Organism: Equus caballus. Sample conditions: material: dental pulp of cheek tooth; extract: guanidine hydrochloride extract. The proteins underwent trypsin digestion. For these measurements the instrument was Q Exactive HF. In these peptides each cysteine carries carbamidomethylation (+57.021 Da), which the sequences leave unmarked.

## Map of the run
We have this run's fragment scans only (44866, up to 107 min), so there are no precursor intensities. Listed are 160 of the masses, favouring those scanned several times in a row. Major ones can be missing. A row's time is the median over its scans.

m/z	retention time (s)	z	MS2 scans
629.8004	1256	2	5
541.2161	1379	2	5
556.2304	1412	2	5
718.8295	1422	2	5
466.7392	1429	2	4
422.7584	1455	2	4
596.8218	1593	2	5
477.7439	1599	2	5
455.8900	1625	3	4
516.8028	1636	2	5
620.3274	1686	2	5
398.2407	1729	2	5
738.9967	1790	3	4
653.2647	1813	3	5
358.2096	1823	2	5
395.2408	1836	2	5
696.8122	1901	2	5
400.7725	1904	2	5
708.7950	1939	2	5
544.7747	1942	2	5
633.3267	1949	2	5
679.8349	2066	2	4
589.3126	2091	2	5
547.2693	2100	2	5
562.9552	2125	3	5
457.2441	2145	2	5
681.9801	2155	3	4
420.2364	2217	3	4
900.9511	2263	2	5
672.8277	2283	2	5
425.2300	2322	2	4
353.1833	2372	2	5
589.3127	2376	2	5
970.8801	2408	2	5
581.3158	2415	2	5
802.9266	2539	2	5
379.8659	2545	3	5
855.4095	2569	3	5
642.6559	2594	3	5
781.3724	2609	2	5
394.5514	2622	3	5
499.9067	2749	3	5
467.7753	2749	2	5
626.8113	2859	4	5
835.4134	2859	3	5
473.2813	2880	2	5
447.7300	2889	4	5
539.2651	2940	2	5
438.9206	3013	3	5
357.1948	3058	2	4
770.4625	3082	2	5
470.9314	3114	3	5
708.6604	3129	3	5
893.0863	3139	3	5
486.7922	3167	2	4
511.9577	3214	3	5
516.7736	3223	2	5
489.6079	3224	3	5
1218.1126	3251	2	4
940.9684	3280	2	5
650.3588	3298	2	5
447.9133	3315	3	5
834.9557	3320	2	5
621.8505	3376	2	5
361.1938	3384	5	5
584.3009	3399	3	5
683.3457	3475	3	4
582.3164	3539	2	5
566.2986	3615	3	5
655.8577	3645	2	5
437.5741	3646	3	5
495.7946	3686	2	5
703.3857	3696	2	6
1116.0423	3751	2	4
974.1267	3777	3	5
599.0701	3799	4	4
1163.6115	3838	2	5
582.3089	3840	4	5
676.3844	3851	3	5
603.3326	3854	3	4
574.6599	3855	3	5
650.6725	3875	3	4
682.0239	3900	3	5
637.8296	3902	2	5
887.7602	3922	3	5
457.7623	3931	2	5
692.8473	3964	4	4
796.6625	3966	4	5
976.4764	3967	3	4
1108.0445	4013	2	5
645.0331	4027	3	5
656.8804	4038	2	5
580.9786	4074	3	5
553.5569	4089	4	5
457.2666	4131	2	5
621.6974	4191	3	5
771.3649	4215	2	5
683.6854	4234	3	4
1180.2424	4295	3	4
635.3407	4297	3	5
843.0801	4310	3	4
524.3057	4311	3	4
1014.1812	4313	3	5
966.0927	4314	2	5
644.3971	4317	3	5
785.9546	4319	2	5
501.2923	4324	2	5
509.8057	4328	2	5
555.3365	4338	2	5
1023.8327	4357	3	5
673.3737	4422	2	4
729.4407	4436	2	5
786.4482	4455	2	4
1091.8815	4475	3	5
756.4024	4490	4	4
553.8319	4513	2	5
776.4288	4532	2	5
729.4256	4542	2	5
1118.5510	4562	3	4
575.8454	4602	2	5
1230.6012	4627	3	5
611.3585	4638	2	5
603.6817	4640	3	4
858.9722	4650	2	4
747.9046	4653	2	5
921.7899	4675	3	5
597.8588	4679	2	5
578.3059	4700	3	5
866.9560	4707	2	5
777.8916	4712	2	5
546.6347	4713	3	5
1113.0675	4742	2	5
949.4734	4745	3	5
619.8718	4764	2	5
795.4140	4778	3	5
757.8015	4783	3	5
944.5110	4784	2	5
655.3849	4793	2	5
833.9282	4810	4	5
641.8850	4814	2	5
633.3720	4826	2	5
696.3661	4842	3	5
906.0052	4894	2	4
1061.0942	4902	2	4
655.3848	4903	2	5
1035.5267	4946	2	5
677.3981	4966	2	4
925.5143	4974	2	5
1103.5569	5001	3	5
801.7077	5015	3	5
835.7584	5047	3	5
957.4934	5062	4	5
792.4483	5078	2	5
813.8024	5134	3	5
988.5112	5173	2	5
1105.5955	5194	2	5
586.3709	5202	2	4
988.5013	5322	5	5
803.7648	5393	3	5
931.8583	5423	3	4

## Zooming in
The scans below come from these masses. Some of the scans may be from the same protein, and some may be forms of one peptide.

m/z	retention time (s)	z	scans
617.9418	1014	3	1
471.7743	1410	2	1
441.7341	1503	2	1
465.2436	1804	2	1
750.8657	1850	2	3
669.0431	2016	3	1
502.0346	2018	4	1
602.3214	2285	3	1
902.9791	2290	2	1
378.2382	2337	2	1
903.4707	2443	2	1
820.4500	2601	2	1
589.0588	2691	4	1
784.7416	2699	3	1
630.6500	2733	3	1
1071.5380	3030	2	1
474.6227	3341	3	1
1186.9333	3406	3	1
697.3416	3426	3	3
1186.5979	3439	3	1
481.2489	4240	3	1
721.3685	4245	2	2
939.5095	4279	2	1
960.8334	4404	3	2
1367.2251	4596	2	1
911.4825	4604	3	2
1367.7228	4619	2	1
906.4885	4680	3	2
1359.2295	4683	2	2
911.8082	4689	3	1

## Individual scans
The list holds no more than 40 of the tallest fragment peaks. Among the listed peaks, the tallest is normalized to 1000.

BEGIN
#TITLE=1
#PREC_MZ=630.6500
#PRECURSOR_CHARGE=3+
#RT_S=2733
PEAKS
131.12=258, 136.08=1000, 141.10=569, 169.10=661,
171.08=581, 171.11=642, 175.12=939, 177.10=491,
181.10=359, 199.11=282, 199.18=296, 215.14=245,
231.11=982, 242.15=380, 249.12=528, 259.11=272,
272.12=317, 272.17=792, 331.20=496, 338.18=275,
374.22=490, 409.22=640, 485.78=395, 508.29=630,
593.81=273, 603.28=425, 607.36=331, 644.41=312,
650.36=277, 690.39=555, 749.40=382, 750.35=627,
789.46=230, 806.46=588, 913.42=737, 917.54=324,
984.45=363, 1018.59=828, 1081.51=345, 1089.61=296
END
Top hit: EFDPTITDASLSPPSRR at M+1 [good]
From: Caldesmon 1 (CALD1, A0A3Q2HWP2)
Labelled peaks:
175.12 y(1)
249.12 a(2)
259.11 b(2)-H2O
485.78 y(9)(2+)
593.81 y(11)(2+)
650.36 y(12)(2+)
749.40 y(14)(2+)

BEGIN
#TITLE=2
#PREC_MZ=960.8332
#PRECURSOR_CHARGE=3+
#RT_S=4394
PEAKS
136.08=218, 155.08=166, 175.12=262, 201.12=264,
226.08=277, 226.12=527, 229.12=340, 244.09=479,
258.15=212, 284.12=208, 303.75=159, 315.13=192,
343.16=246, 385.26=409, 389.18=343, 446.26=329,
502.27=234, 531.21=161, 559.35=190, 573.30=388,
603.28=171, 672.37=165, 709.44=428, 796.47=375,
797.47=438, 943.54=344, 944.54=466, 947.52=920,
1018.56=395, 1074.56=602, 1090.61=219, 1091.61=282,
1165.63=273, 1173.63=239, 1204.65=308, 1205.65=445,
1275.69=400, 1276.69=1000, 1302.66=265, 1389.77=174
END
Top hit: TGLSLKDMDLVEVNEAFAPQYLAVEK [good]
From: Mitochondrial 3-ketoacyl-CoA thiolase-like protein (ACAA2, K9K2H8)
Labelled peaks:
136.08 imm. Y
258.15 y(2)-H2O
315.13 NEA internal
343.16 EVN internal
389.18 PQY internal
446.26 y(4)
502.27 PQYL internal
559.35 y(5)
573.30 PQYLA internal
672.37 PQYLAV internal
947.52 y(8)
1018.56 y(9)
1074.56 b(10)
1165.63 y(10)
1173.63 b(11)
1302.66 b(12)

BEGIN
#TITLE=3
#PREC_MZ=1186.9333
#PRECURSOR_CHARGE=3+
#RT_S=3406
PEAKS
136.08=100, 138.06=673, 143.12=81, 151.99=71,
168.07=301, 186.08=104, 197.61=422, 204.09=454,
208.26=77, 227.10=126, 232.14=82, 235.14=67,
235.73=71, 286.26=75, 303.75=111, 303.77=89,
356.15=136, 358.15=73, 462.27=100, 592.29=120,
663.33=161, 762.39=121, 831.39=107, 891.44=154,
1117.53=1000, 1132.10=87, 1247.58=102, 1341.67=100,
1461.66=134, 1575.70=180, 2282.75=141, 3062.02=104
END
Top hit: VYKAPEEPSIQVNAVGISVNSQEPEEVATCVGR at M+2 [good]
From: Cell surface glycoprotein MUC18 (MCAM, F6QTC2)
Labelled peaks:
136.08 imm. Y
232.14 y(2)
235.14 a(2)
356.15 PEE internal
462.27 b(4)
592.29 y(5)
663.33 y(6)
762.39 y(7)
891.44 y(8)
1117.53 y(10)
1461.66 y(13)
1575.70 y(14)

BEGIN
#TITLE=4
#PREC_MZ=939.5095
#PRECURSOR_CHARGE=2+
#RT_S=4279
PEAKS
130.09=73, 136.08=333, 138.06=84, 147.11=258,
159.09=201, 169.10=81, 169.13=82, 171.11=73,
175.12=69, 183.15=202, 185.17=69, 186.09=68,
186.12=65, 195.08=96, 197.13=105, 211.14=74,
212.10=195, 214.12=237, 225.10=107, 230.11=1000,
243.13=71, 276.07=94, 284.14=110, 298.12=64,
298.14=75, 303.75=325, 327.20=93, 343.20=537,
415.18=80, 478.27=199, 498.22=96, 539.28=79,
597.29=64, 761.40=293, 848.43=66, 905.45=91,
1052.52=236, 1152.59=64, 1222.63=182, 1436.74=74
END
Top hit: TQLVNVAVFGSPWMTVK at M+1 [good]
From: Cell surface glycoprotein MUC18 (MCAM, F6QTC2)
Labelled peaks:
130.09 y(1)-NH3
147.11 y(1)
159.09 imm. W
171.11 VA internal
186.12 VN-CO internal
212.10 b(2)-H2O
214.12 VN internal
230.11 b(2)
284.14 PW internal
327.20 LVN internal
343.20 b(3)
415.18 PWM internal
478.27 y(4)
539.28 b(5)-NH3
761.40 y(6)
848.43 y(7)
905.45 y(8)
1052.52 y(9)
1222.63 y(11)

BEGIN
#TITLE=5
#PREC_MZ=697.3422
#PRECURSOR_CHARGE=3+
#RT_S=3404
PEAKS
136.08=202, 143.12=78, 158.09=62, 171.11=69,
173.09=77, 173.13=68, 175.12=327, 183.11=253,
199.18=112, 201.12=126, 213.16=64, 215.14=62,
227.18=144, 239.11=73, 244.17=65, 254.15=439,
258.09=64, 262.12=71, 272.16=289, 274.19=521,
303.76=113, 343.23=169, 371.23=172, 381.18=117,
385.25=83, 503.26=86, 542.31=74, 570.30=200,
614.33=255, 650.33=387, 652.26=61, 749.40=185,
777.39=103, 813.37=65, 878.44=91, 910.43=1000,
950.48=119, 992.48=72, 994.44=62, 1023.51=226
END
Top hit: ILLSVEPTDQGCYPLNDR [good]
From: Filamin-binding LIM protein 1 (FBLIM1, A0A9L0TFF3)
Labelled peaks:
136.08 imm. Y
158.09 y(1)-NH3
175.12 y(1)
199.18 a(2)
227.18 b(2)
614.33 y(5)
777.39 y(6)
994.44 y(8)

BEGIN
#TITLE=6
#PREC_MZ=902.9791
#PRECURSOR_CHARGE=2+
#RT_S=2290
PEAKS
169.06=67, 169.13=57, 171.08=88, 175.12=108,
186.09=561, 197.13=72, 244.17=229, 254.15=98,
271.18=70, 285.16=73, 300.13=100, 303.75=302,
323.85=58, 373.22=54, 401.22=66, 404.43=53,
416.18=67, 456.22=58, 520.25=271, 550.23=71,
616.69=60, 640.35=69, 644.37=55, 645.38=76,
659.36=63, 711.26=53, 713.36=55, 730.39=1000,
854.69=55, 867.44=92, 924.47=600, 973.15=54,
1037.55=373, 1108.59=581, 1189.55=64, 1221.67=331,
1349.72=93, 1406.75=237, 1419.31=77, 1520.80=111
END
Top hit: ANVNGGAIALGHPLGGSGSR [firm]
From: Mitochondrial 3-ketoacyl-CoA thiolase-like protein (ACAA2, K9K2H8)
Labelled peaks:
169.06 b(2)-NH3
175.12 y(1)
186.09 b(2)
285.16 b(3)
300.13 NGGA internal
456.22 b(5)
520.25 y(6)
713.36 y(8)-NH3
730.39 y(8)
867.44 y(9)
924.47 y(10)
1037.55 y(11)
1108.59 y(12)
1221.67 y(13)
1349.72 y(15)
1406.75 y(16)
1520.80 y(17)

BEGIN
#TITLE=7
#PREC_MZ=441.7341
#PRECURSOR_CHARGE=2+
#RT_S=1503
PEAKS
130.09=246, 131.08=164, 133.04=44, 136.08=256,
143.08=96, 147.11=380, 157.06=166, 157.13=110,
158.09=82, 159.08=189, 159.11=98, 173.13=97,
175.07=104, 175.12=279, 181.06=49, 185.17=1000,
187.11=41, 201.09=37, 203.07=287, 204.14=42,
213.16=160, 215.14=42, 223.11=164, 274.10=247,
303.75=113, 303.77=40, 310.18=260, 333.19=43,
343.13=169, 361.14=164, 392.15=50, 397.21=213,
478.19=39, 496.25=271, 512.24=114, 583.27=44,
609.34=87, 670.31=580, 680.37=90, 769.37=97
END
Top hit: LVSADSYK [firm]
From: 2',3'-cyclic-nucleotide 3'-phosphodiesterase (CNP, A0A5F5PLR4)
Labelled peaks:
130.09 y(1)-NH3
131.08 SA-CO internal
136.08 imm. Y
147.11 y(1)
159.08 SA internal
159.11 VS-CO internal
175.07 DS-CO internal
185.17 a(2)
187.11 VS internal
203.07 DS internal
213.16 b(2)
274.10 SAD internal
310.18 y(2)
361.14 SADS internal
397.21 y(3)
512.24 y(4)
583.27 y(5)
670.31 y(6)
769.37 y(7)

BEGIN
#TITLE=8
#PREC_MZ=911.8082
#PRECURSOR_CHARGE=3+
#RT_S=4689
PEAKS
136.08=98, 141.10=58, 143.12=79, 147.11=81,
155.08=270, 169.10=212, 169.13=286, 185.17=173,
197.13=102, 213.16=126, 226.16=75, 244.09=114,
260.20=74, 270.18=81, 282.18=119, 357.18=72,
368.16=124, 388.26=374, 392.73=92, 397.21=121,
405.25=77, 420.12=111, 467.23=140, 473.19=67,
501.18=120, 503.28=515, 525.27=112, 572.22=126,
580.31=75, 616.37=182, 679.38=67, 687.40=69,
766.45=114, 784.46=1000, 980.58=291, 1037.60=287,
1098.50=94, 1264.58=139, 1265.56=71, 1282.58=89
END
Top hit: IVGYFVSGCDPSLMGIGPVPAIN(deam)GALK [firm]
From: Mitochondrial 3-ketoacyl-CoA thiolase-like protein (ACAA2, K9K2H8)
Labelled peaks:
136.08 imm. Y
141.10 PA-CO internal
147.11 y(1)
155.08 GP internal
169.10 PA internal
169.13 PV-CO internal
185.17 a(2)
197.13 PV internal
213.16 b(2)
244.09 N(deam)GA internal
260.20 y(2)
270.18 b(3)
282.18 PAI internal
357.18 AIN(deam)G internal
368.16 GYF internal
388.26 y(4)
392.73 y(8)(2+)
397.21 PAIN(deam) internal
420.12 SGCD internal
467.23 VGYF internal
503.28 y(5)
525.27 PAIN(deam)GA internal
580.31 b(5)
616.37 y(6)
679.38 b(6)
687.40 y(7)
784.46 y(8)
980.58 y(10)
1037.60 y(11)
1098.50 b(10)
1264.58 b(12)-H2O
1282.58 b(12)

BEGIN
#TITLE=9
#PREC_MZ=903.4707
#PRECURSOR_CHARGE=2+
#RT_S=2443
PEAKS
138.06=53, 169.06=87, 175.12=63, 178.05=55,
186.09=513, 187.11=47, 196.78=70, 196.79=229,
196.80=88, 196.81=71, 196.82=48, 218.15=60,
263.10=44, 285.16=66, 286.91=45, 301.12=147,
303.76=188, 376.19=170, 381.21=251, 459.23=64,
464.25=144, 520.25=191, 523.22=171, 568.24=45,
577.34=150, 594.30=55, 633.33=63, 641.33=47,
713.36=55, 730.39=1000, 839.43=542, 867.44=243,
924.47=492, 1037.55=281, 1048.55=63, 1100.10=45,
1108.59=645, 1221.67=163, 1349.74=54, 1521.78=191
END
Compared with scan 6, the neutral mass is about 0.98 Da heavier. Recurring here: scan 6's y(6), y(8), y(9), y(10), y(11), y(12), y(13) and y(15). Shifted by that mass: that scan's y(17) to 1521.78.
Top hit: ANVN(deam)GGAIALGHPLGGSGSR [good]
From: Mitochondrial 3-ketoacyl-CoA thiolase-like protein (ACAA2, K9K2H8)
Labelled peaks:
169.06 b(2)-NH3
175.12 y(1)
186.09 b(2)
285.16 b(3)
301.12 N(deam)GGA internal
520.25 y(6)
568.24 b(7)-NH3
633.33 y(7)
713.36 y(8)-NH3
730.39 y(8)
867.44 y(9)
924.47 y(10)
1037.55 y(11)
1108.59 y(12)
1221.67 y(13)
1349.74 y(15)
1521.78 y(17)

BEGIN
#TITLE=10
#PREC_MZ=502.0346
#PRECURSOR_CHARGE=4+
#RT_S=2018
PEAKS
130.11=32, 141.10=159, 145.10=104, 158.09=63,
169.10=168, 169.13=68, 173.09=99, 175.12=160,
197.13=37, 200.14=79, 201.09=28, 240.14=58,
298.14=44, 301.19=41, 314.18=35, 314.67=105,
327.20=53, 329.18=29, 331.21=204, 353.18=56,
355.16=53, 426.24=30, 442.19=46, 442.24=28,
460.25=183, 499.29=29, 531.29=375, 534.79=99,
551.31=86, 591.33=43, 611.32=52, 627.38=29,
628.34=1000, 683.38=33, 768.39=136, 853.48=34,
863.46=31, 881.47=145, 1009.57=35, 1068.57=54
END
Top hit: TAKPTKPAASDLPVPAEGVR [firm]
From: Caldesmon 1 (CALD1, A0A3Q2HWP2)
Labelled peaks:
141.10 PA-CO internal
145.10 a(2)
158.09 y(1)-NH3
169.10 PA internal
169.13 PV-CO internal
173.09 b(2)
175.12 y(1)
197.13 PV internal
200.14 AK internal
201.09 AE internal
240.14 PAA internal
298.14 PAE internal
301.19 b(3)
314.18 y(3)-NH3
314.67 y(6)(2+)
327.20 KPT internal
331.21 y(3)
355.16 PAEG internal
442.19 PAASD internal
442.24 y(4)-H2O
460.25 y(4)
499.29 b(5)
531.29 y(5)
534.79 b(11)(2+)
591.33 b(12)(2+)
611.32 y(6)-NH3
627.38 b(6)
628.34 y(6)
1068.57 b(11)

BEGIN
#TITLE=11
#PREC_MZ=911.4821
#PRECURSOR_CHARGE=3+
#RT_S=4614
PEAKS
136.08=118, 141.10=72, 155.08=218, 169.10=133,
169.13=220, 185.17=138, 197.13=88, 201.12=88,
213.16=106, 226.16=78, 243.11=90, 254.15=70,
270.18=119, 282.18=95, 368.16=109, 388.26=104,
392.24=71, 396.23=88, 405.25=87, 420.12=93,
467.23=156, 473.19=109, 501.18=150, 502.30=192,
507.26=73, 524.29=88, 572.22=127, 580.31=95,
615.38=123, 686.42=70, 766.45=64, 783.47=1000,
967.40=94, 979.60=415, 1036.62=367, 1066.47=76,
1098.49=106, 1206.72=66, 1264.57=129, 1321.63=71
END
Compared with scan 8, the neutral mass is about 0.98 Da lighter. Recurring here: scan 8's b(2), b(3), b(5), b(10) and y(4). Moved by the same mass, divided by the ion's charge: scan 8's y(5) to 502.30, y(6) to 615.38, y(7) to 686.42, y(8) to 783.47, y(8)(2+) to 392.24.
Top hit: IVGYFVSGCDPSLMGIGPVPAINGALK [good]
From: Mitochondrial 3-ketoacyl-CoA thiolase-like protein (ACAA2, K9K2H8)
Labelled peaks:
136.08 imm. Y
141.10 PA-CO internal
155.08 GP internal
169.10 PA internal
169.13 PV-CO internal
185.17 a(2)
197.13 PV internal
201.12 SL internal
213.16 b(2)
243.11 NGA internal
254.15 GPV internal
270.18 b(3)
282.18 PAI internal
368.16 GYF internal
388.26 y(4)
392.24 y(8)(2+)
396.23 PAIN internal
420.12 SGCD internal
467.23 VGYF internal
502.30 y(5)
524.29 PAINGA internal
580.31 b(5)
615.38 y(6)
686.42 y(7)
766.45 y(8)-NH3
783.47 y(8)
979.60 y(10)
1036.62 y(11)
1098.49 b(10)
1206.72 y(13)
1264.57 b(12)-H2O

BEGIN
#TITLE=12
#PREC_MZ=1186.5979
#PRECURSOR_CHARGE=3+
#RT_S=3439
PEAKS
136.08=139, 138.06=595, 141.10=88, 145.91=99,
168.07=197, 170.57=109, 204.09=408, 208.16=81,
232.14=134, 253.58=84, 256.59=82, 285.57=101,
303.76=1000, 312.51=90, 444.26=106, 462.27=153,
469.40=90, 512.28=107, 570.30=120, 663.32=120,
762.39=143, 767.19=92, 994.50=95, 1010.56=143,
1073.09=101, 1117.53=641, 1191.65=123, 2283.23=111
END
Top hit: VYKAPEEPSIQVNAVGISVNSQEPEEVATCVGR at M+1 [tentative]
From: Cell surface glycoprotein MUC18 (MCAM, F6QTC2), if the peptide is right
Labelled peaks:
136.08 imm. Y
232.14 y(2)
444.26 b(4)-H2O
462.27 b(4)
663.32 y(6)
762.39 y(7)
1117.53 y(10)

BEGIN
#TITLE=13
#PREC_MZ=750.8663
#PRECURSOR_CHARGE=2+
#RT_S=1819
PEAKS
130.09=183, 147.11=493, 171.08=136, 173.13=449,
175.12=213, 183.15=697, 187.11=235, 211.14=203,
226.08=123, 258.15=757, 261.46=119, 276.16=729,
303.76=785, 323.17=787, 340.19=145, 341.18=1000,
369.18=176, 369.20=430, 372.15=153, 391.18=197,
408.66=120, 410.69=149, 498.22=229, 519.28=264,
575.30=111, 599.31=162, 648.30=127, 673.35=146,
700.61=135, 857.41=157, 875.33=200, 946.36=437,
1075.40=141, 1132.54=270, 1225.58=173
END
Top hit: (pyro)-QGSIEENQIKDEK [firm]
From: Caldesmon 1 (CALD1, A0A3Q2HWP2)
Labelled peaks:
130.09 y(1)-NH3
147.11 y(1)
258.15 y(2)-H2O
276.16 y(2)
341.18 a(4)
369.18 b(4)
372.15 ENQ internal
391.18 y(3)
498.22 b(5)
519.28 y(4)
1132.54 y(9)
1225.58 b(11)

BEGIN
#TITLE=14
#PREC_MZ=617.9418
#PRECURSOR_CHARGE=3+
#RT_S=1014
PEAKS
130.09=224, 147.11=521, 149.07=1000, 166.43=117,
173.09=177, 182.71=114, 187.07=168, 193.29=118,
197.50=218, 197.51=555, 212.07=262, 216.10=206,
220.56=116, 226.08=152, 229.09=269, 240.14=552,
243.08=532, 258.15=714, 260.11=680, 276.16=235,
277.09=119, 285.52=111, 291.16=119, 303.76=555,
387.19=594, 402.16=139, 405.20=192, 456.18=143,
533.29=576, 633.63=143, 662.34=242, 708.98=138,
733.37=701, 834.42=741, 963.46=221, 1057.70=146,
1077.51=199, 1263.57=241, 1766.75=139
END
Top hit: MQNNTGENETAEKEEK [firm]
From: Caldesmon 1 (CALD1, A0A3Q2HWP2)
Labelled peaks:
130.09 y(1)-NH3
147.11 y(1)
173.09 TA internal
187.07 GE internal
216.10 NT internal
229.09 NN internal
243.08 b(2)-NH3
258.15 y(2)-H2O
260.11 b(2)
276.16 y(2)
387.19 y(3)-H2O
402.16 NTGE internal
405.20 y(3)
533.29 y(4)
662.34 y(5)
733.37 y(6)
834.42 y(7)
963.46 y(8)
1077.51 y(9)
1263.57 y(11)

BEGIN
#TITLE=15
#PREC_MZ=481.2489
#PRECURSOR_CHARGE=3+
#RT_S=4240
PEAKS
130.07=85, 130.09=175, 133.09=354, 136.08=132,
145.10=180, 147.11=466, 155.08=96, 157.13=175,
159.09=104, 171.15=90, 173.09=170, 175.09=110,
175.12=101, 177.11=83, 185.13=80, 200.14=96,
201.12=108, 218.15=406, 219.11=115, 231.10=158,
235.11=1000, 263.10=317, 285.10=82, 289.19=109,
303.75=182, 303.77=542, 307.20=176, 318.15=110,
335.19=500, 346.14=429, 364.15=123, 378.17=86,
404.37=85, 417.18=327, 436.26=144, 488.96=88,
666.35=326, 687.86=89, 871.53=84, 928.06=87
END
Top hit: DFTAIDLTEFAAK [firm]
From: Mitochondrial 3-ketoacyl-CoA thiolase-like protein (ACAA2, K9K2H8)
Labelled peaks:
130.09 y(1)-NH3
145.10 y(3)(2+)
147.11 y(1)
155.08 TA-H2O internal
157.13 AI-CO internal
173.09 TA internal
185.13 AI internal
200.14 y(2)-H2O
201.12 y(2)-NH3
218.15 y(2)
219.11 FA internal
231.10 TE internal
235.11 a(2)
263.10 b(2)
289.19 y(3)
346.14 b(3)-H2O
364.15 b(3)
378.17 TEF internal
417.18 b(4)-H2O
436.26 y(4)
666.35 y(6)

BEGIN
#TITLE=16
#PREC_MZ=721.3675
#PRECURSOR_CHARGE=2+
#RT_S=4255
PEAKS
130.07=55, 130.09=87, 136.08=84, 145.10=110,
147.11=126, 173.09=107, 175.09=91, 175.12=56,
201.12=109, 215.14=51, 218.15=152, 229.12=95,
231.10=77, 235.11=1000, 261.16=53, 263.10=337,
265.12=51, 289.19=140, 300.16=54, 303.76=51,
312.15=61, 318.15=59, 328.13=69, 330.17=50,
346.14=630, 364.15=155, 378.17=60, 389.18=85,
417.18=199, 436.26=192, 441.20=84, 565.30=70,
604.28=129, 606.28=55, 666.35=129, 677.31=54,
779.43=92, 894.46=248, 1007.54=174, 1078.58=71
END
The same neutral mass as scan 15, at another charge and at about the same time. The peaks in common include scan 15's b(2), b(3), y(1), y(2), y(3), y(4) and y(6).
Top hit: DFTAIDLTEFAAK [firm]
From: Mitochondrial 3-ketoacyl-CoA thiolase-like protein (ACAA2, K9K2H8)
Labelled peaks:
130.09 y(1)-NH3
145.10 TA-CO internal
147.11 y(1)
173.09 TA internal
201.12 y(2)-NH3
215.14 LT internal
218.15 y(2)
229.12 ID internal
231.10 TE internal
235.11 a(2)
263.10 b(2)
289.19 y(3)
300.16 AID internal
312.15 DLT-H2O internal
330.17 DLT internal
346.14 b(3)-H2O
364.15 b(3)
378.17 TEF internal
417.18 b(4)-H2O
436.26 y(4)
565.30 y(5)
666.35 y(6)
779.43 y(7)
894.46 y(8)
1007.54 y(9)
1078.58 y(10)

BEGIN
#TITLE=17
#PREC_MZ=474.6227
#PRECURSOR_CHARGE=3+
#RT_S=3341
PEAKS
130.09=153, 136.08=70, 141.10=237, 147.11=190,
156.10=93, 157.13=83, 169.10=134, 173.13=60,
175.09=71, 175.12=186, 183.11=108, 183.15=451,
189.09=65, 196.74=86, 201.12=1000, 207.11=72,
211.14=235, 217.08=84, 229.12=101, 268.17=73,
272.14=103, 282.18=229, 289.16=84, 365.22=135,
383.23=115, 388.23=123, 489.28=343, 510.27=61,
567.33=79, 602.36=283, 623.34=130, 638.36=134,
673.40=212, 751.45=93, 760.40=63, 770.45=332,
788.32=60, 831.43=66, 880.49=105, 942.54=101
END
Top hit: VGIPIATPALTVNR [firm]
From: Mitochondrial 3-ketoacyl-CoA thiolase-like protein (ACAA2, K9K2H8)
Labelled peaks:
175.12 y(1)
268.17 GIP internal
272.14 y(2)-NH3
282.18 PIA internal
289.16 y(2)
383.23 PIAT internal
388.23 y(3)
489.28 y(4)
602.36 y(5)
673.40 y(6)
770.45 y(7)
942.54 y(9)
Likely co-fragmented peptide: MALDIEIATYRK [z=3] - y(1) 147.11, y(4) 567.33, y(5) 638.36, y(6) 751.45, y(7) 880.49

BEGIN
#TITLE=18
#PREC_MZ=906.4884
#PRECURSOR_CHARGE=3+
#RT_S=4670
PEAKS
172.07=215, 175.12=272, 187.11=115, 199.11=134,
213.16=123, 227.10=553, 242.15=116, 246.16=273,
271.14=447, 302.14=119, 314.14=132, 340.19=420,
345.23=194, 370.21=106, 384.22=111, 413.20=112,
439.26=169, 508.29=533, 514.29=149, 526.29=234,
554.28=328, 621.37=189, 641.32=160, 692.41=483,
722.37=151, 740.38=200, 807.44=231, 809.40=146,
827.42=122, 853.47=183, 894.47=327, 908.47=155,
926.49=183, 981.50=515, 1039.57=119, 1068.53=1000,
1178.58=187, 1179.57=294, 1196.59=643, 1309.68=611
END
Top hit: VSPEIVDSVIVGNVLQSSSDAIYVAR [firm]
From: Mitochondrial 3-ketoacyl-CoA thiolase-like protein (ACAA2, K9K2H8)
Labelled peaks:
172.07 GN internal
175.12 y(1)
187.11 b(2)
199.11 PE-CO internal
213.16 IV internal
227.10 PE internal
242.15 LQ internal
246.16 y(2)
271.14 VGN internal
302.14 VDS internal
314.14 SPE internal
340.19 PEI internal
345.23 y(3)
370.21 VGNV internal
384.22 IVGN internal
413.20 b(4)
439.26 PEIV internal
508.29 y(4)
526.29 b(5)
554.28 PEIVD internal
621.37 y(5)
641.32 PEIVDS internal
692.41 y(6)
722.37 b(7)-H2O
740.38 b(7)
807.44 y(7)
809.40 b(8)-H2O
827.42 b(8)
894.47 y(8)
908.47 b(9)-H2O
926.49 b(9)
981.50 y(9)
1039.57 b(10)
1068.53 y(10)
1178.58 y(11)-H2O
1179.57 y(11)-NH3
1196.59 y(11)

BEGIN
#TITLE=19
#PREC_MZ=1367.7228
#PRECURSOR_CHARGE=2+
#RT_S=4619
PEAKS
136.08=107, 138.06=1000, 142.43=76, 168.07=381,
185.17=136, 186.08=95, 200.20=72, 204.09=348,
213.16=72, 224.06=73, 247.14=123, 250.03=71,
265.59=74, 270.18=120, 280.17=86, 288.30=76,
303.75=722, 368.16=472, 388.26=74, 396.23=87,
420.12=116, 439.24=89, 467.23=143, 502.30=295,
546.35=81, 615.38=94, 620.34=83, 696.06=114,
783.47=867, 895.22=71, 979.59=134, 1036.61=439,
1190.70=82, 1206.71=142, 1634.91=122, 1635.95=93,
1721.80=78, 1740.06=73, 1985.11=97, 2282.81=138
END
Top hit: IVGYFVSGCDPSLMGIGPVPAINGALK at M+2 [good]
From: Mitochondrial 3-ketoacyl-CoA thiolase-like protein (ACAA2, K9K2H8)
Labelled peaks:
136.08 imm. Y
185.17 a(2)
213.16 b(2)
270.18 b(3)
368.16 GYF internal
388.26 y(4)
396.23 PAIN internal
420.12 SGCD internal
467.23 VGYF internal
502.30 y(5)
615.38 y(6)
783.47 y(8)
979.59 y(10)
1036.61 y(11)
1206.71 y(13)

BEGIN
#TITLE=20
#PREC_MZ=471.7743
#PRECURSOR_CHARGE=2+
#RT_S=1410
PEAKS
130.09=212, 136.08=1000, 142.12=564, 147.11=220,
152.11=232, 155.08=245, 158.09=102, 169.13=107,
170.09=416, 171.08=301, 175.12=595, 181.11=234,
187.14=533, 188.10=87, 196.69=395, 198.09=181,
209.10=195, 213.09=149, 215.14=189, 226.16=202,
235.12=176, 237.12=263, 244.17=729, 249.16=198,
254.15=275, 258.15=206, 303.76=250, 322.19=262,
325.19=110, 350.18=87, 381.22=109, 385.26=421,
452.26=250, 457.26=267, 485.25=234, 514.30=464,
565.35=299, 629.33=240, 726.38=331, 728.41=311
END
Top hit: LTYIAHPK [firm]
From: 60S ribosomal protein L29 (RPL29, A0A9L0T1H1)
Labelled peaks:
130.09 y(1)-NH3
136.08 imm. Y
147.11 y(1)
187.14 a(2)
215.14 b(2)
226.16 y(2)-H2O
244.17 y(2)
322.19 IAH internal
381.22 y(3)
452.26 y(4)
485.25 YIAH internal
565.35 y(5)
728.41 y(6)

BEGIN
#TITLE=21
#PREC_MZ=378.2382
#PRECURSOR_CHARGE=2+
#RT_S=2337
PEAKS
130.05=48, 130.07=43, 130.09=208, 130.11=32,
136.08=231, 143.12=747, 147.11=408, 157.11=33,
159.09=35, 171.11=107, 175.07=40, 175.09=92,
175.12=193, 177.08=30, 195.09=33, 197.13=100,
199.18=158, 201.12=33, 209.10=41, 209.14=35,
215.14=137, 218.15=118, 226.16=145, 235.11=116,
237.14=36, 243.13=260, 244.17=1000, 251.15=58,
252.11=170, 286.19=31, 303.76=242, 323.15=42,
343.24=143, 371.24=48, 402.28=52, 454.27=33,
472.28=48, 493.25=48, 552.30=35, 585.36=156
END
Top hit: GLLEVPK [tentative]; else GILEVPK [tentative]
The I/L forms fit the peaks equally well.
From: RecQ-mediated genome instability protein 1 (RMI1, A0A9L0SBX4)
Labelled peaks, taking the likeliest candidate:
130.09 y(1)-NH3
143.12 a(2)
147.11 y(1)
171.11 b(2)
197.13 VP internal
215.14 LE-CO internal
226.16 y(2)-H2O
243.13 LE internal
244.17 y(2)
343.24 y(3)
454.27 y(4)-H2O
472.28 y(4)
585.36 y(5)

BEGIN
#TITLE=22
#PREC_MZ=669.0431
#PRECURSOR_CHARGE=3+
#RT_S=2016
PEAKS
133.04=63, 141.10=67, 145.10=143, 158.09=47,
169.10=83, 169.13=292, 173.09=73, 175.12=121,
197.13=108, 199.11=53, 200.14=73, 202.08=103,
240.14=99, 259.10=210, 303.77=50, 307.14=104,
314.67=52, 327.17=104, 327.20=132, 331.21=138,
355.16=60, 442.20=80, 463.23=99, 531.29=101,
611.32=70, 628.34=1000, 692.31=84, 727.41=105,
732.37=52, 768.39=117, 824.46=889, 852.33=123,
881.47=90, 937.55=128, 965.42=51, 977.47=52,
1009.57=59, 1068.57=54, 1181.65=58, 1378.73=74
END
Same neutral mass as scan 10, at another charge and at about the same time. The peaks in common include scan 10's b(2), b(11), y(1), y(3), y(5), y(6) and y(6)(2+).
Top hit: TAKPTKPAASDLPVPAEGVR [good]
From: Caldesmon 1 (CALD1, A0A3Q2HWP2)
Labelled peaks:
141.10 PA-CO internal
145.10 a(2)
158.09 y(1)-NH3
169.10 PA internal
169.13 PV-CO internal
173.09 b(2)
175.12 y(1)
197.13 PV internal
199.11 PT internal
200.14 AK internal
240.14 PAA internal
314.67 y(6)(2+)
327.17 PAAS internal
327.20 KPT internal
331.21 y(3)
355.16 PAEG internal
442.20 PAASD internal
531.29 y(5)
611.32 y(6)-NH3
628.34 y(6)
727.41 y(7)
824.46 y(8)
937.55 y(9)
1068.57 b(11)
1181.65 b(12)
1378.73 y(14)

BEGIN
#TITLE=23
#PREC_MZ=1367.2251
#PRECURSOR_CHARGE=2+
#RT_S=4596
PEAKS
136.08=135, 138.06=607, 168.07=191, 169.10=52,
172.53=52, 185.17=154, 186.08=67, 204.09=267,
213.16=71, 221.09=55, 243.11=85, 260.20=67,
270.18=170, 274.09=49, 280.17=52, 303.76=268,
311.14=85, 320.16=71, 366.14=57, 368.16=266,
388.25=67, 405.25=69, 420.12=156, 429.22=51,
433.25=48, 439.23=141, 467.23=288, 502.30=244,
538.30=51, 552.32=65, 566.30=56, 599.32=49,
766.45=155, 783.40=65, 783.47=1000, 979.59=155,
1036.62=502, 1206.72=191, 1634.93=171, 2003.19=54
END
Top hit: IVGYFVSGCDPSLMGIGPVPAINGALK at M+1 [good]
From: Mitochondrial 3-ketoacyl-CoA thiolase-like protein (ACAA2, K9K2H8)
Labelled peaks:
136.08 imm. Y
169.10 PA internal
185.17 a(2)
213.16 b(2)
221.09 GY internal
243.11 NGA internal
260.20 y(2)
270.18 b(3)
311.14 YF internal
320.16 VGY internal
368.16 GYF internal
388.25 y(4)
405.25 a(4)
420.12 SGCD internal
429.22 PSLM internal
433.25 b(4)
467.23 VGYF internal
502.30 y(5)
599.32 PSLMGI internal
766.45 y(8)-NH3
783.47 y(8)
979.59 y(10)
1036.62 y(11)
1206.72 y(13)
1634.93 y(17)

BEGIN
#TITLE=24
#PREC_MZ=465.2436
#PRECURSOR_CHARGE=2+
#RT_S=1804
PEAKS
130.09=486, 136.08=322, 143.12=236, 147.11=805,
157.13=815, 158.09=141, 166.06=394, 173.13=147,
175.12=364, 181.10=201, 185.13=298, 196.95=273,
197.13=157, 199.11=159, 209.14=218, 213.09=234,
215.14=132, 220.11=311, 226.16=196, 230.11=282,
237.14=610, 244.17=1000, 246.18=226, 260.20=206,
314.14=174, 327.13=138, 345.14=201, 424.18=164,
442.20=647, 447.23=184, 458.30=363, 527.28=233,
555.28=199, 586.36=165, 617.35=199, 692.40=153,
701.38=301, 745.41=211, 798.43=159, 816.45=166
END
Top hit: MPDTQIPK [firm]
From: ATP-dependent 6-phosphofructokinase (PFKP, A0A3Q2H4G7)
Labelled peaks:
130.09 y(1)-NH3
147.11 y(1)
226.16 y(2)-H2O
244.17 y(2)
314.14 PDT internal
327.13 DTQ-H2O internal
345.14 DTQ internal
442.20 PDTQ internal
555.28 PDTQI internal
586.36 y(5)
701.38 y(6)
798.43 y(7)

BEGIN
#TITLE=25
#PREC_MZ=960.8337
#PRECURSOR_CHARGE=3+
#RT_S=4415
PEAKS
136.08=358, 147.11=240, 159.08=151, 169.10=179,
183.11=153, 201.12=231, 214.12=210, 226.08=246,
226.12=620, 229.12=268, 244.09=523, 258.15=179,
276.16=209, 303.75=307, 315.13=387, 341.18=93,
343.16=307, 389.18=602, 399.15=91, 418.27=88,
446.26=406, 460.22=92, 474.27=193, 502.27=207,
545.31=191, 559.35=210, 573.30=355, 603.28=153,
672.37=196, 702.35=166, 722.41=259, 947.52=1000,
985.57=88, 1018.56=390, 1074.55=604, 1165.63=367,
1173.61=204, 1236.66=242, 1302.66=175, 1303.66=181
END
The same precursor as scan 2 and at about the same time. Shared peaks include scan 2's b(10), b(11), b(12), y(4), y(5), y(8), y(9) and y(10).
Top hit: TGLSLKDMDLVEVNEAFAPQYLAVEK [firm]
From: Mitochondrial 3-ketoacyl-CoA thiolase-like protein (ACAA2, K9K2H8)
Labelled peaks:
136.08 imm. Y
147.11 y(1)
159.08 b(2)
169.10 AP internal
183.11 LS-H2O internal
201.12 LS internal
214.12 VN internal
226.08 NE-H2O internal
226.12 PQ internal
229.12 DL internal
244.09 NE internal
258.15 y(2)-H2O
276.16 y(2)
315.13 NEA internal
341.18 b(4)-H2O
343.16 EVN internal
389.18 PQY internal
446.26 y(4)
460.22 APQY internal
502.27 PQYL internal
559.35 y(5)
573.30 PQYLA internal
672.37 PQYLAV internal
722.41 y(6)
947.52 y(8)
1018.56 y(9)
1074.55 b(10)
1165.63 y(10)
1173.61 b(11)
1236.66 y(11)
1302.66 b(12)
1303.66 b(12) 13C

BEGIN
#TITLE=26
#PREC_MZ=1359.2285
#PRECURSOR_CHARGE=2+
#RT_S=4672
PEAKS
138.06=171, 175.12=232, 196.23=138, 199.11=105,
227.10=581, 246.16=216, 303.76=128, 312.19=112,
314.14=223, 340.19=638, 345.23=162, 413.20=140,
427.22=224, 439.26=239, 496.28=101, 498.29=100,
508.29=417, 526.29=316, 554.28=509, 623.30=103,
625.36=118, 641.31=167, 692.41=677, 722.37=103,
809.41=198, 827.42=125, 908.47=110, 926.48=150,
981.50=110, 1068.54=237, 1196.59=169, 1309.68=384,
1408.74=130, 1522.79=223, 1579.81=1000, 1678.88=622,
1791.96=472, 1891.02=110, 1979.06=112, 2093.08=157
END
The same neutral mass as scan 18, in a different charge state and at about the same time. Recurring here: that scan's y(1), y(2), y(3), y(4), y(6), y(9), y(10) and y(11).
Top hit: VSPEIVDSVIVGNVLQSSSDAIYVAR [firm]
From: Mitochondrial 3-ketoacyl-CoA thiolase-like protein (ACAA2, K9K2H8)
Labelled peaks:
175.12 y(1)
199.11 PE-CO internal
227.10 PE internal
246.16 y(2)
314.14 SPE internal
340.19 PEI internal
345.23 y(3)
413.20 b(4)
427.22 SPEI internal
439.26 PEIV internal
498.29 a(5)
508.29 y(4)
526.29 b(5)
554.28 PEIVD internal
625.36 b(6)
641.31 PEIVDS internal
692.41 y(6)
722.37 b(7)-H2O
809.41 b(8)-H2O
827.42 b(8)
908.47 b(9)-H2O
926.48 b(9)
981.50 y(9)
1068.54 y(10)
1196.59 y(11)
1408.74 y(13)
1522.79 y(14)
1579.81 y(15)
1678.88 y(16)
1791.96 y(17)
1891.02 y(18)
2093.08 y(20)

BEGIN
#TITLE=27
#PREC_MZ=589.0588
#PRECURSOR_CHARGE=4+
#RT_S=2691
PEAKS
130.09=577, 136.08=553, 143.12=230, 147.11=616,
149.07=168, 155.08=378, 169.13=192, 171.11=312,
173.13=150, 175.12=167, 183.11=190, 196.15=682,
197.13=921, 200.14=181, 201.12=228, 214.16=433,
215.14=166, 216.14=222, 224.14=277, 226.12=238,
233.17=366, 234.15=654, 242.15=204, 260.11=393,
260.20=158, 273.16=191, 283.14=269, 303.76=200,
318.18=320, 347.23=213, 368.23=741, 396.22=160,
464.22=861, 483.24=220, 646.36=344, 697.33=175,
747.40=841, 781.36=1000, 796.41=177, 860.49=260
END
Top hit: QIMQVDEHARPQTTLEQLSK at M+1 [tentative]
From: Mitochondrial 3-ketoacyl-CoA thiolase-like protein (ACAA2, K9K2H8), if the peptide is right
Labelled peaks:
130.09 y(1)-NH3
147.11 y(1)
214.16 a(2)
216.14 y(2)-H2O
224.14 b(2)-H2O
234.15 y(2)
242.15 b(2)
347.23 y(3)
483.24 b(4)-H2O
697.33 b(6)-H2O

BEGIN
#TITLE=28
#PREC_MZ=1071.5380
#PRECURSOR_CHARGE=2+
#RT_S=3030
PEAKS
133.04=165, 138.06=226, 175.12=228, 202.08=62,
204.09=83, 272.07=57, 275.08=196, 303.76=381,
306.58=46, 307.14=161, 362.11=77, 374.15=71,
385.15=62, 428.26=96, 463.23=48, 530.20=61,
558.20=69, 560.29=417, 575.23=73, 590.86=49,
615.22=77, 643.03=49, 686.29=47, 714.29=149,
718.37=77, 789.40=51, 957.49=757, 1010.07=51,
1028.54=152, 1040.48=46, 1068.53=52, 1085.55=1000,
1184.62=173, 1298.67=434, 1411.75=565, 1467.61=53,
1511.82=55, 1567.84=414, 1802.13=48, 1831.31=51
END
Top hit: SNCNVGVINVGAPAAGMNAAVR [firm]
From: ATP-dependent 6-phosphofructokinase (PFKP, A0A3Q2H4G7)
Labelled peaks:
133.04 imm. C(cam)
175.12 y(1)
202.08 b(2)
275.08 NC internal
362.11 b(3)
374.15 CNV internal
558.20 b(5)-NH3
575.23 b(5)
615.22 b(6)-NH3
714.29 b(7)-NH3
718.37 y(7)
789.40 y(8)
957.49 y(10)
1040.48 b(10)-NH3
1068.53 y(12)-NH3
1085.55 y(12)
1184.62 y(13)
1298.67 y(14)
1411.75 y(15)
1567.84 y(17)

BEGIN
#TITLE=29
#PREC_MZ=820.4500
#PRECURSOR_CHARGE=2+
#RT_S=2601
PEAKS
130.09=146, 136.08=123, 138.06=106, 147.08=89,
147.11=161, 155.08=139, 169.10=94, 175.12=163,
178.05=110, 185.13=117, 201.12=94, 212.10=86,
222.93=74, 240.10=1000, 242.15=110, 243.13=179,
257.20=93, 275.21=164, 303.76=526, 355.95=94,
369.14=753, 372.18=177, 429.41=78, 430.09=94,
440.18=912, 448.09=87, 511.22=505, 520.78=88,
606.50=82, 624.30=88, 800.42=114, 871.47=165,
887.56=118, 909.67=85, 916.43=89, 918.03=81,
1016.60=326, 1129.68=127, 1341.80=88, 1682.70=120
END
Top hit: (pyro)-QQEAALELEELKKK [firm]
From: Caldesmon 1 (CALD1, A0A3Q2HWP2)
Labelled peaks:
130.09 y(1)-NH3
147.11 y(1)
185.13 AL internal
212.10 a(2)
240.10 b(2)
243.13 LE internal
257.20 y(2)-H2O
275.21 y(2)
369.14 b(3)
372.18 ELE internal
440.18 b(4)
511.22 b(5)
624.30 b(6)
887.56 y(7)
1016.60 y(8)
1129.68 y(9)

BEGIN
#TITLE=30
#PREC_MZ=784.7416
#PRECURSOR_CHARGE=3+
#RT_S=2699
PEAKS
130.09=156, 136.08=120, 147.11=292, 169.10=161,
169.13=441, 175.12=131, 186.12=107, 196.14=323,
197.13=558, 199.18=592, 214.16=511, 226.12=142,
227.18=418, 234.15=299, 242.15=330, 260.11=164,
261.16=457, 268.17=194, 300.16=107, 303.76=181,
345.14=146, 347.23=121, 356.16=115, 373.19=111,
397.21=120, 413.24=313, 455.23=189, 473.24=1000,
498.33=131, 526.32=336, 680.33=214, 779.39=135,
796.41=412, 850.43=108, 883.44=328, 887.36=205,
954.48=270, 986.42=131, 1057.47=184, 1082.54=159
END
Top hit: QIMQVDEHARPQTTLEQLSK [good]
From: Mitochondrial 3-ketoacyl-CoA thiolase-like protein (ACAA2, K9K2H8)
Labelled peaks:
130.09 y(1)-NH3
147.11 y(1)
214.16 a(2)
234.15 y(2)
242.15 b(2)
347.23 y(3)
356.16 b(3)-NH3
373.19 b(3)

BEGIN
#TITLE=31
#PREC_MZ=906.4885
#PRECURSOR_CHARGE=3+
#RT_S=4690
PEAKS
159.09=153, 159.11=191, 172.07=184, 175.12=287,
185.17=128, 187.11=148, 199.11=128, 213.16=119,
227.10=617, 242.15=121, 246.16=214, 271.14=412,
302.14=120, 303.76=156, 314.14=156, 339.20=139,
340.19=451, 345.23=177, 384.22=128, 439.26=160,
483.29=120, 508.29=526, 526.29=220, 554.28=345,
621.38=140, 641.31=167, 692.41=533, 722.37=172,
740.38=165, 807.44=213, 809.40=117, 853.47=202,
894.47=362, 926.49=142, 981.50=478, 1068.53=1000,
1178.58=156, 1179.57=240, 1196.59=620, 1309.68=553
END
The same precursor as scan 18 and at about the same time. Shared peaks include scan 18's y(4), y(5), y(6), y(7), y(8), y(9), y(10) and y(11).
Top hit: VSPEIVDSVIVGNVLQSSSDAIYVAR [firm]
From: Mitochondrial 3-ketoacyl-CoA thiolase-like protein (ACAA2, K9K2H8)
Labelled peaks:
159.11 a(2)
172.07 GN internal
175.12 y(1)
185.17 IV-CO internal
187.11 b(2)
199.11 PE-CO internal
213.16 IV internal
227.10 PE internal
242.15 LQ internal
246.16 y(2)
271.14 VGN internal
302.14 VDS internal
314.14 SPE internal
340.19 PEI internal
345.23 y(3)
384.22 IVGN internal
439.26 PEIV internal
508.29 y(4)
526.29 b(5)
554.28 PEIVD internal
621.38 y(5)
641.31 PEIVDS internal
692.41 y(6)
722.37 b(7)-H2O
740.38 b(7)
807.44 y(7)
809.40 b(8)-H2O
894.47 y(8)
926.49 b(9)
981.50 y(9)
1068.53 y(10)
1178.58 y(11)-H2O
1179.57 y(11)-NH3
1196.59 y(11)

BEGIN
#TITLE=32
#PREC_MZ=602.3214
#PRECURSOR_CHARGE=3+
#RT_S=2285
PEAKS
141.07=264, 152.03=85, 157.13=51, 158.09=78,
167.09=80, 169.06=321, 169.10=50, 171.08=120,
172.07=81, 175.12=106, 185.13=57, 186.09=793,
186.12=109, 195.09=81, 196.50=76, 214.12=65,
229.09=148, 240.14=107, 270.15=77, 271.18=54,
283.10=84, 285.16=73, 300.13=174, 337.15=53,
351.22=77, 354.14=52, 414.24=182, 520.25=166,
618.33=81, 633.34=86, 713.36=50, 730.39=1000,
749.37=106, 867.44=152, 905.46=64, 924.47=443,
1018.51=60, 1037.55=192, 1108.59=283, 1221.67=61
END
Same neutral mass as scan 6, in a different charge state and at about the same time. Recurring here: that scan's y(1), y(6), y(8), y(9), y(10), y(11), y(12) and y(13).
Top hit: ANVNGGAIALGHPLGGSGSR [firm]
From: Mitochondrial 3-ketoacyl-CoA thiolase-like protein (ACAA2, K9K2H8)
Labelled peaks:
157.13 AI-CO internal
158.09 a(2)
167.09 GH-CO internal
169.06 b(2)-NH3
172.07 NG internal
175.12 y(1)
185.13 AI internal
186.09 b(2)
186.12 NV-CO internal
195.09 GH internal
214.12 NV internal
229.09 NGG internal
285.16 b(3)
300.13 NGGA internal
520.25 y(6)
633.34 y(7)
713.36 y(8)-NH3
730.39 y(8)
867.44 y(9)
924.47 y(10)
1037.55 y(11)
1108.59 y(12)
1221.67 y(13)

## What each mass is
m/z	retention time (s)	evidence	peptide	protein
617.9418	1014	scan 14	MQNNTGENETAEKEEK	CALD1
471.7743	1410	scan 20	LTYIAHPK	RPL29
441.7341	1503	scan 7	LVSADSYK	CNP
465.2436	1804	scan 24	MPDTQIPK	PFKP
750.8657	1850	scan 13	(pyro)-QGSIEENQIKDEK	CALD1
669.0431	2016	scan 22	TAKPTKPAASDLPVPAEGVR	CALD1
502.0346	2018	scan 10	TAKPTKPAASDLPVPAEGVR	CALD1
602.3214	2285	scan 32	ANVNGGAIALGHPLGGSGSR	ACAA2
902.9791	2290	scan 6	ANVNGGAIALGHPLGGSGSR	ACAA2
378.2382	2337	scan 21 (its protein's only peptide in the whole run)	GLLEVPK (I or L uncertain)	RMI1 (rests on one peptide)
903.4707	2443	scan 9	ANVN(deam)GGAIALGHPLGGSGSR	ACAA2
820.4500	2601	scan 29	(pyro)-QQEAALELEELKKK	CALD1
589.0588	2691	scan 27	QIMQVDEHARPQTTLEQLSK at M+1 (uncertain)	ACAA2, if the peptide is right
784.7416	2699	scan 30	QIMQVDEHARPQTTLEQLSK	ACAA2
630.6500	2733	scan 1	EFDPTITDASLSPPSRR at M+1	CALD1
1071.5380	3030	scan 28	SNCNVGVINVGAPAAGMNAAVR	PFKP
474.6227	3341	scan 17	VGIPIATPALTVNR	ACAA2
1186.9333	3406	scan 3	VYKAPEEPSIQVNAVGISVNSQEPEEVATCVGR at M+2	MCAM
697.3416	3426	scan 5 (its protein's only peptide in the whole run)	ILLSVEPTDQGCYPLNDR	FBLIM1 (rests on one peptide)
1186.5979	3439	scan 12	VYKAPEEPSIQVNAVGISVNSQEPEEVATCVGR at M+1 (uncertain)	MCAM, if the peptide is right
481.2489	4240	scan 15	DFTAIDLTEFAAK	ACAA2
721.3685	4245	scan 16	DFTAIDLTEFAAK	ACAA2
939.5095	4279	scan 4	TQLVNVAVFGSPWMTVK at M+1	MCAM
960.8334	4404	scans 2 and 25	TGLSLKDMDLVEVNEAFAPQYLAVEK	ACAA2
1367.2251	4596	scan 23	IVGYFVSGCDPSLMGIGPVPAINGALK at M+1	ACAA2
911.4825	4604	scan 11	IVGYFVSGCDPSLMGIGPVPAINGALK	ACAA2
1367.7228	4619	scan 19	IVGYFVSGCDPSLMGIGPVPAINGALK at M+2	ACAA2
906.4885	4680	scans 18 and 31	VSPEIVDSVIVGNVLQSSSDAIYVAR	ACAA2
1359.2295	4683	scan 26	VSPEIVDSVIVGNVLQSSSDAIYVAR	ACAA2
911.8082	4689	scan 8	IVGYFVSGCDPSLMGIGPVPAIN(deam)GALK	ACAA2

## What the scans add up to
- Scans 1, 10, 13, 14, 22 and 29: 5 peptides of Caldesmon 1 (CALD1, A0A3Q2HWP2). These scans cover residues 120-152, 200-212, 302-315 and 435-454 of its 537 residues.
- Scans 2, 6, 8, 9, 11, 15, 16, 17, 18, 19, 23, 25, 26, 30, 31 and 32: 7 peptides of Mitochondrial 3-ketoacyl-CoA thiolase-like protein (ACAA2, K9K2H8). These scans cover residues 26-38, 46-71, 77-90, 215-234, 279-305, 307-332 and 341-360 of its 397 residues. Scan 27 may belong here too.
- Scans 3 and 4: 2 peptides of Cell surface glycoprotein MUC18 (MCAM, F6QTC2). These scans cover residues 132-164 and 420-436 of its 662 residues. Scan 12 may belong here too.
- Scans 24 and 28: 2 peptides of ATP-dependent 6-phosphofructokinase (PFKP, A0A3Q2H4G7). These scans cover residues 402-431 of its 842 residues.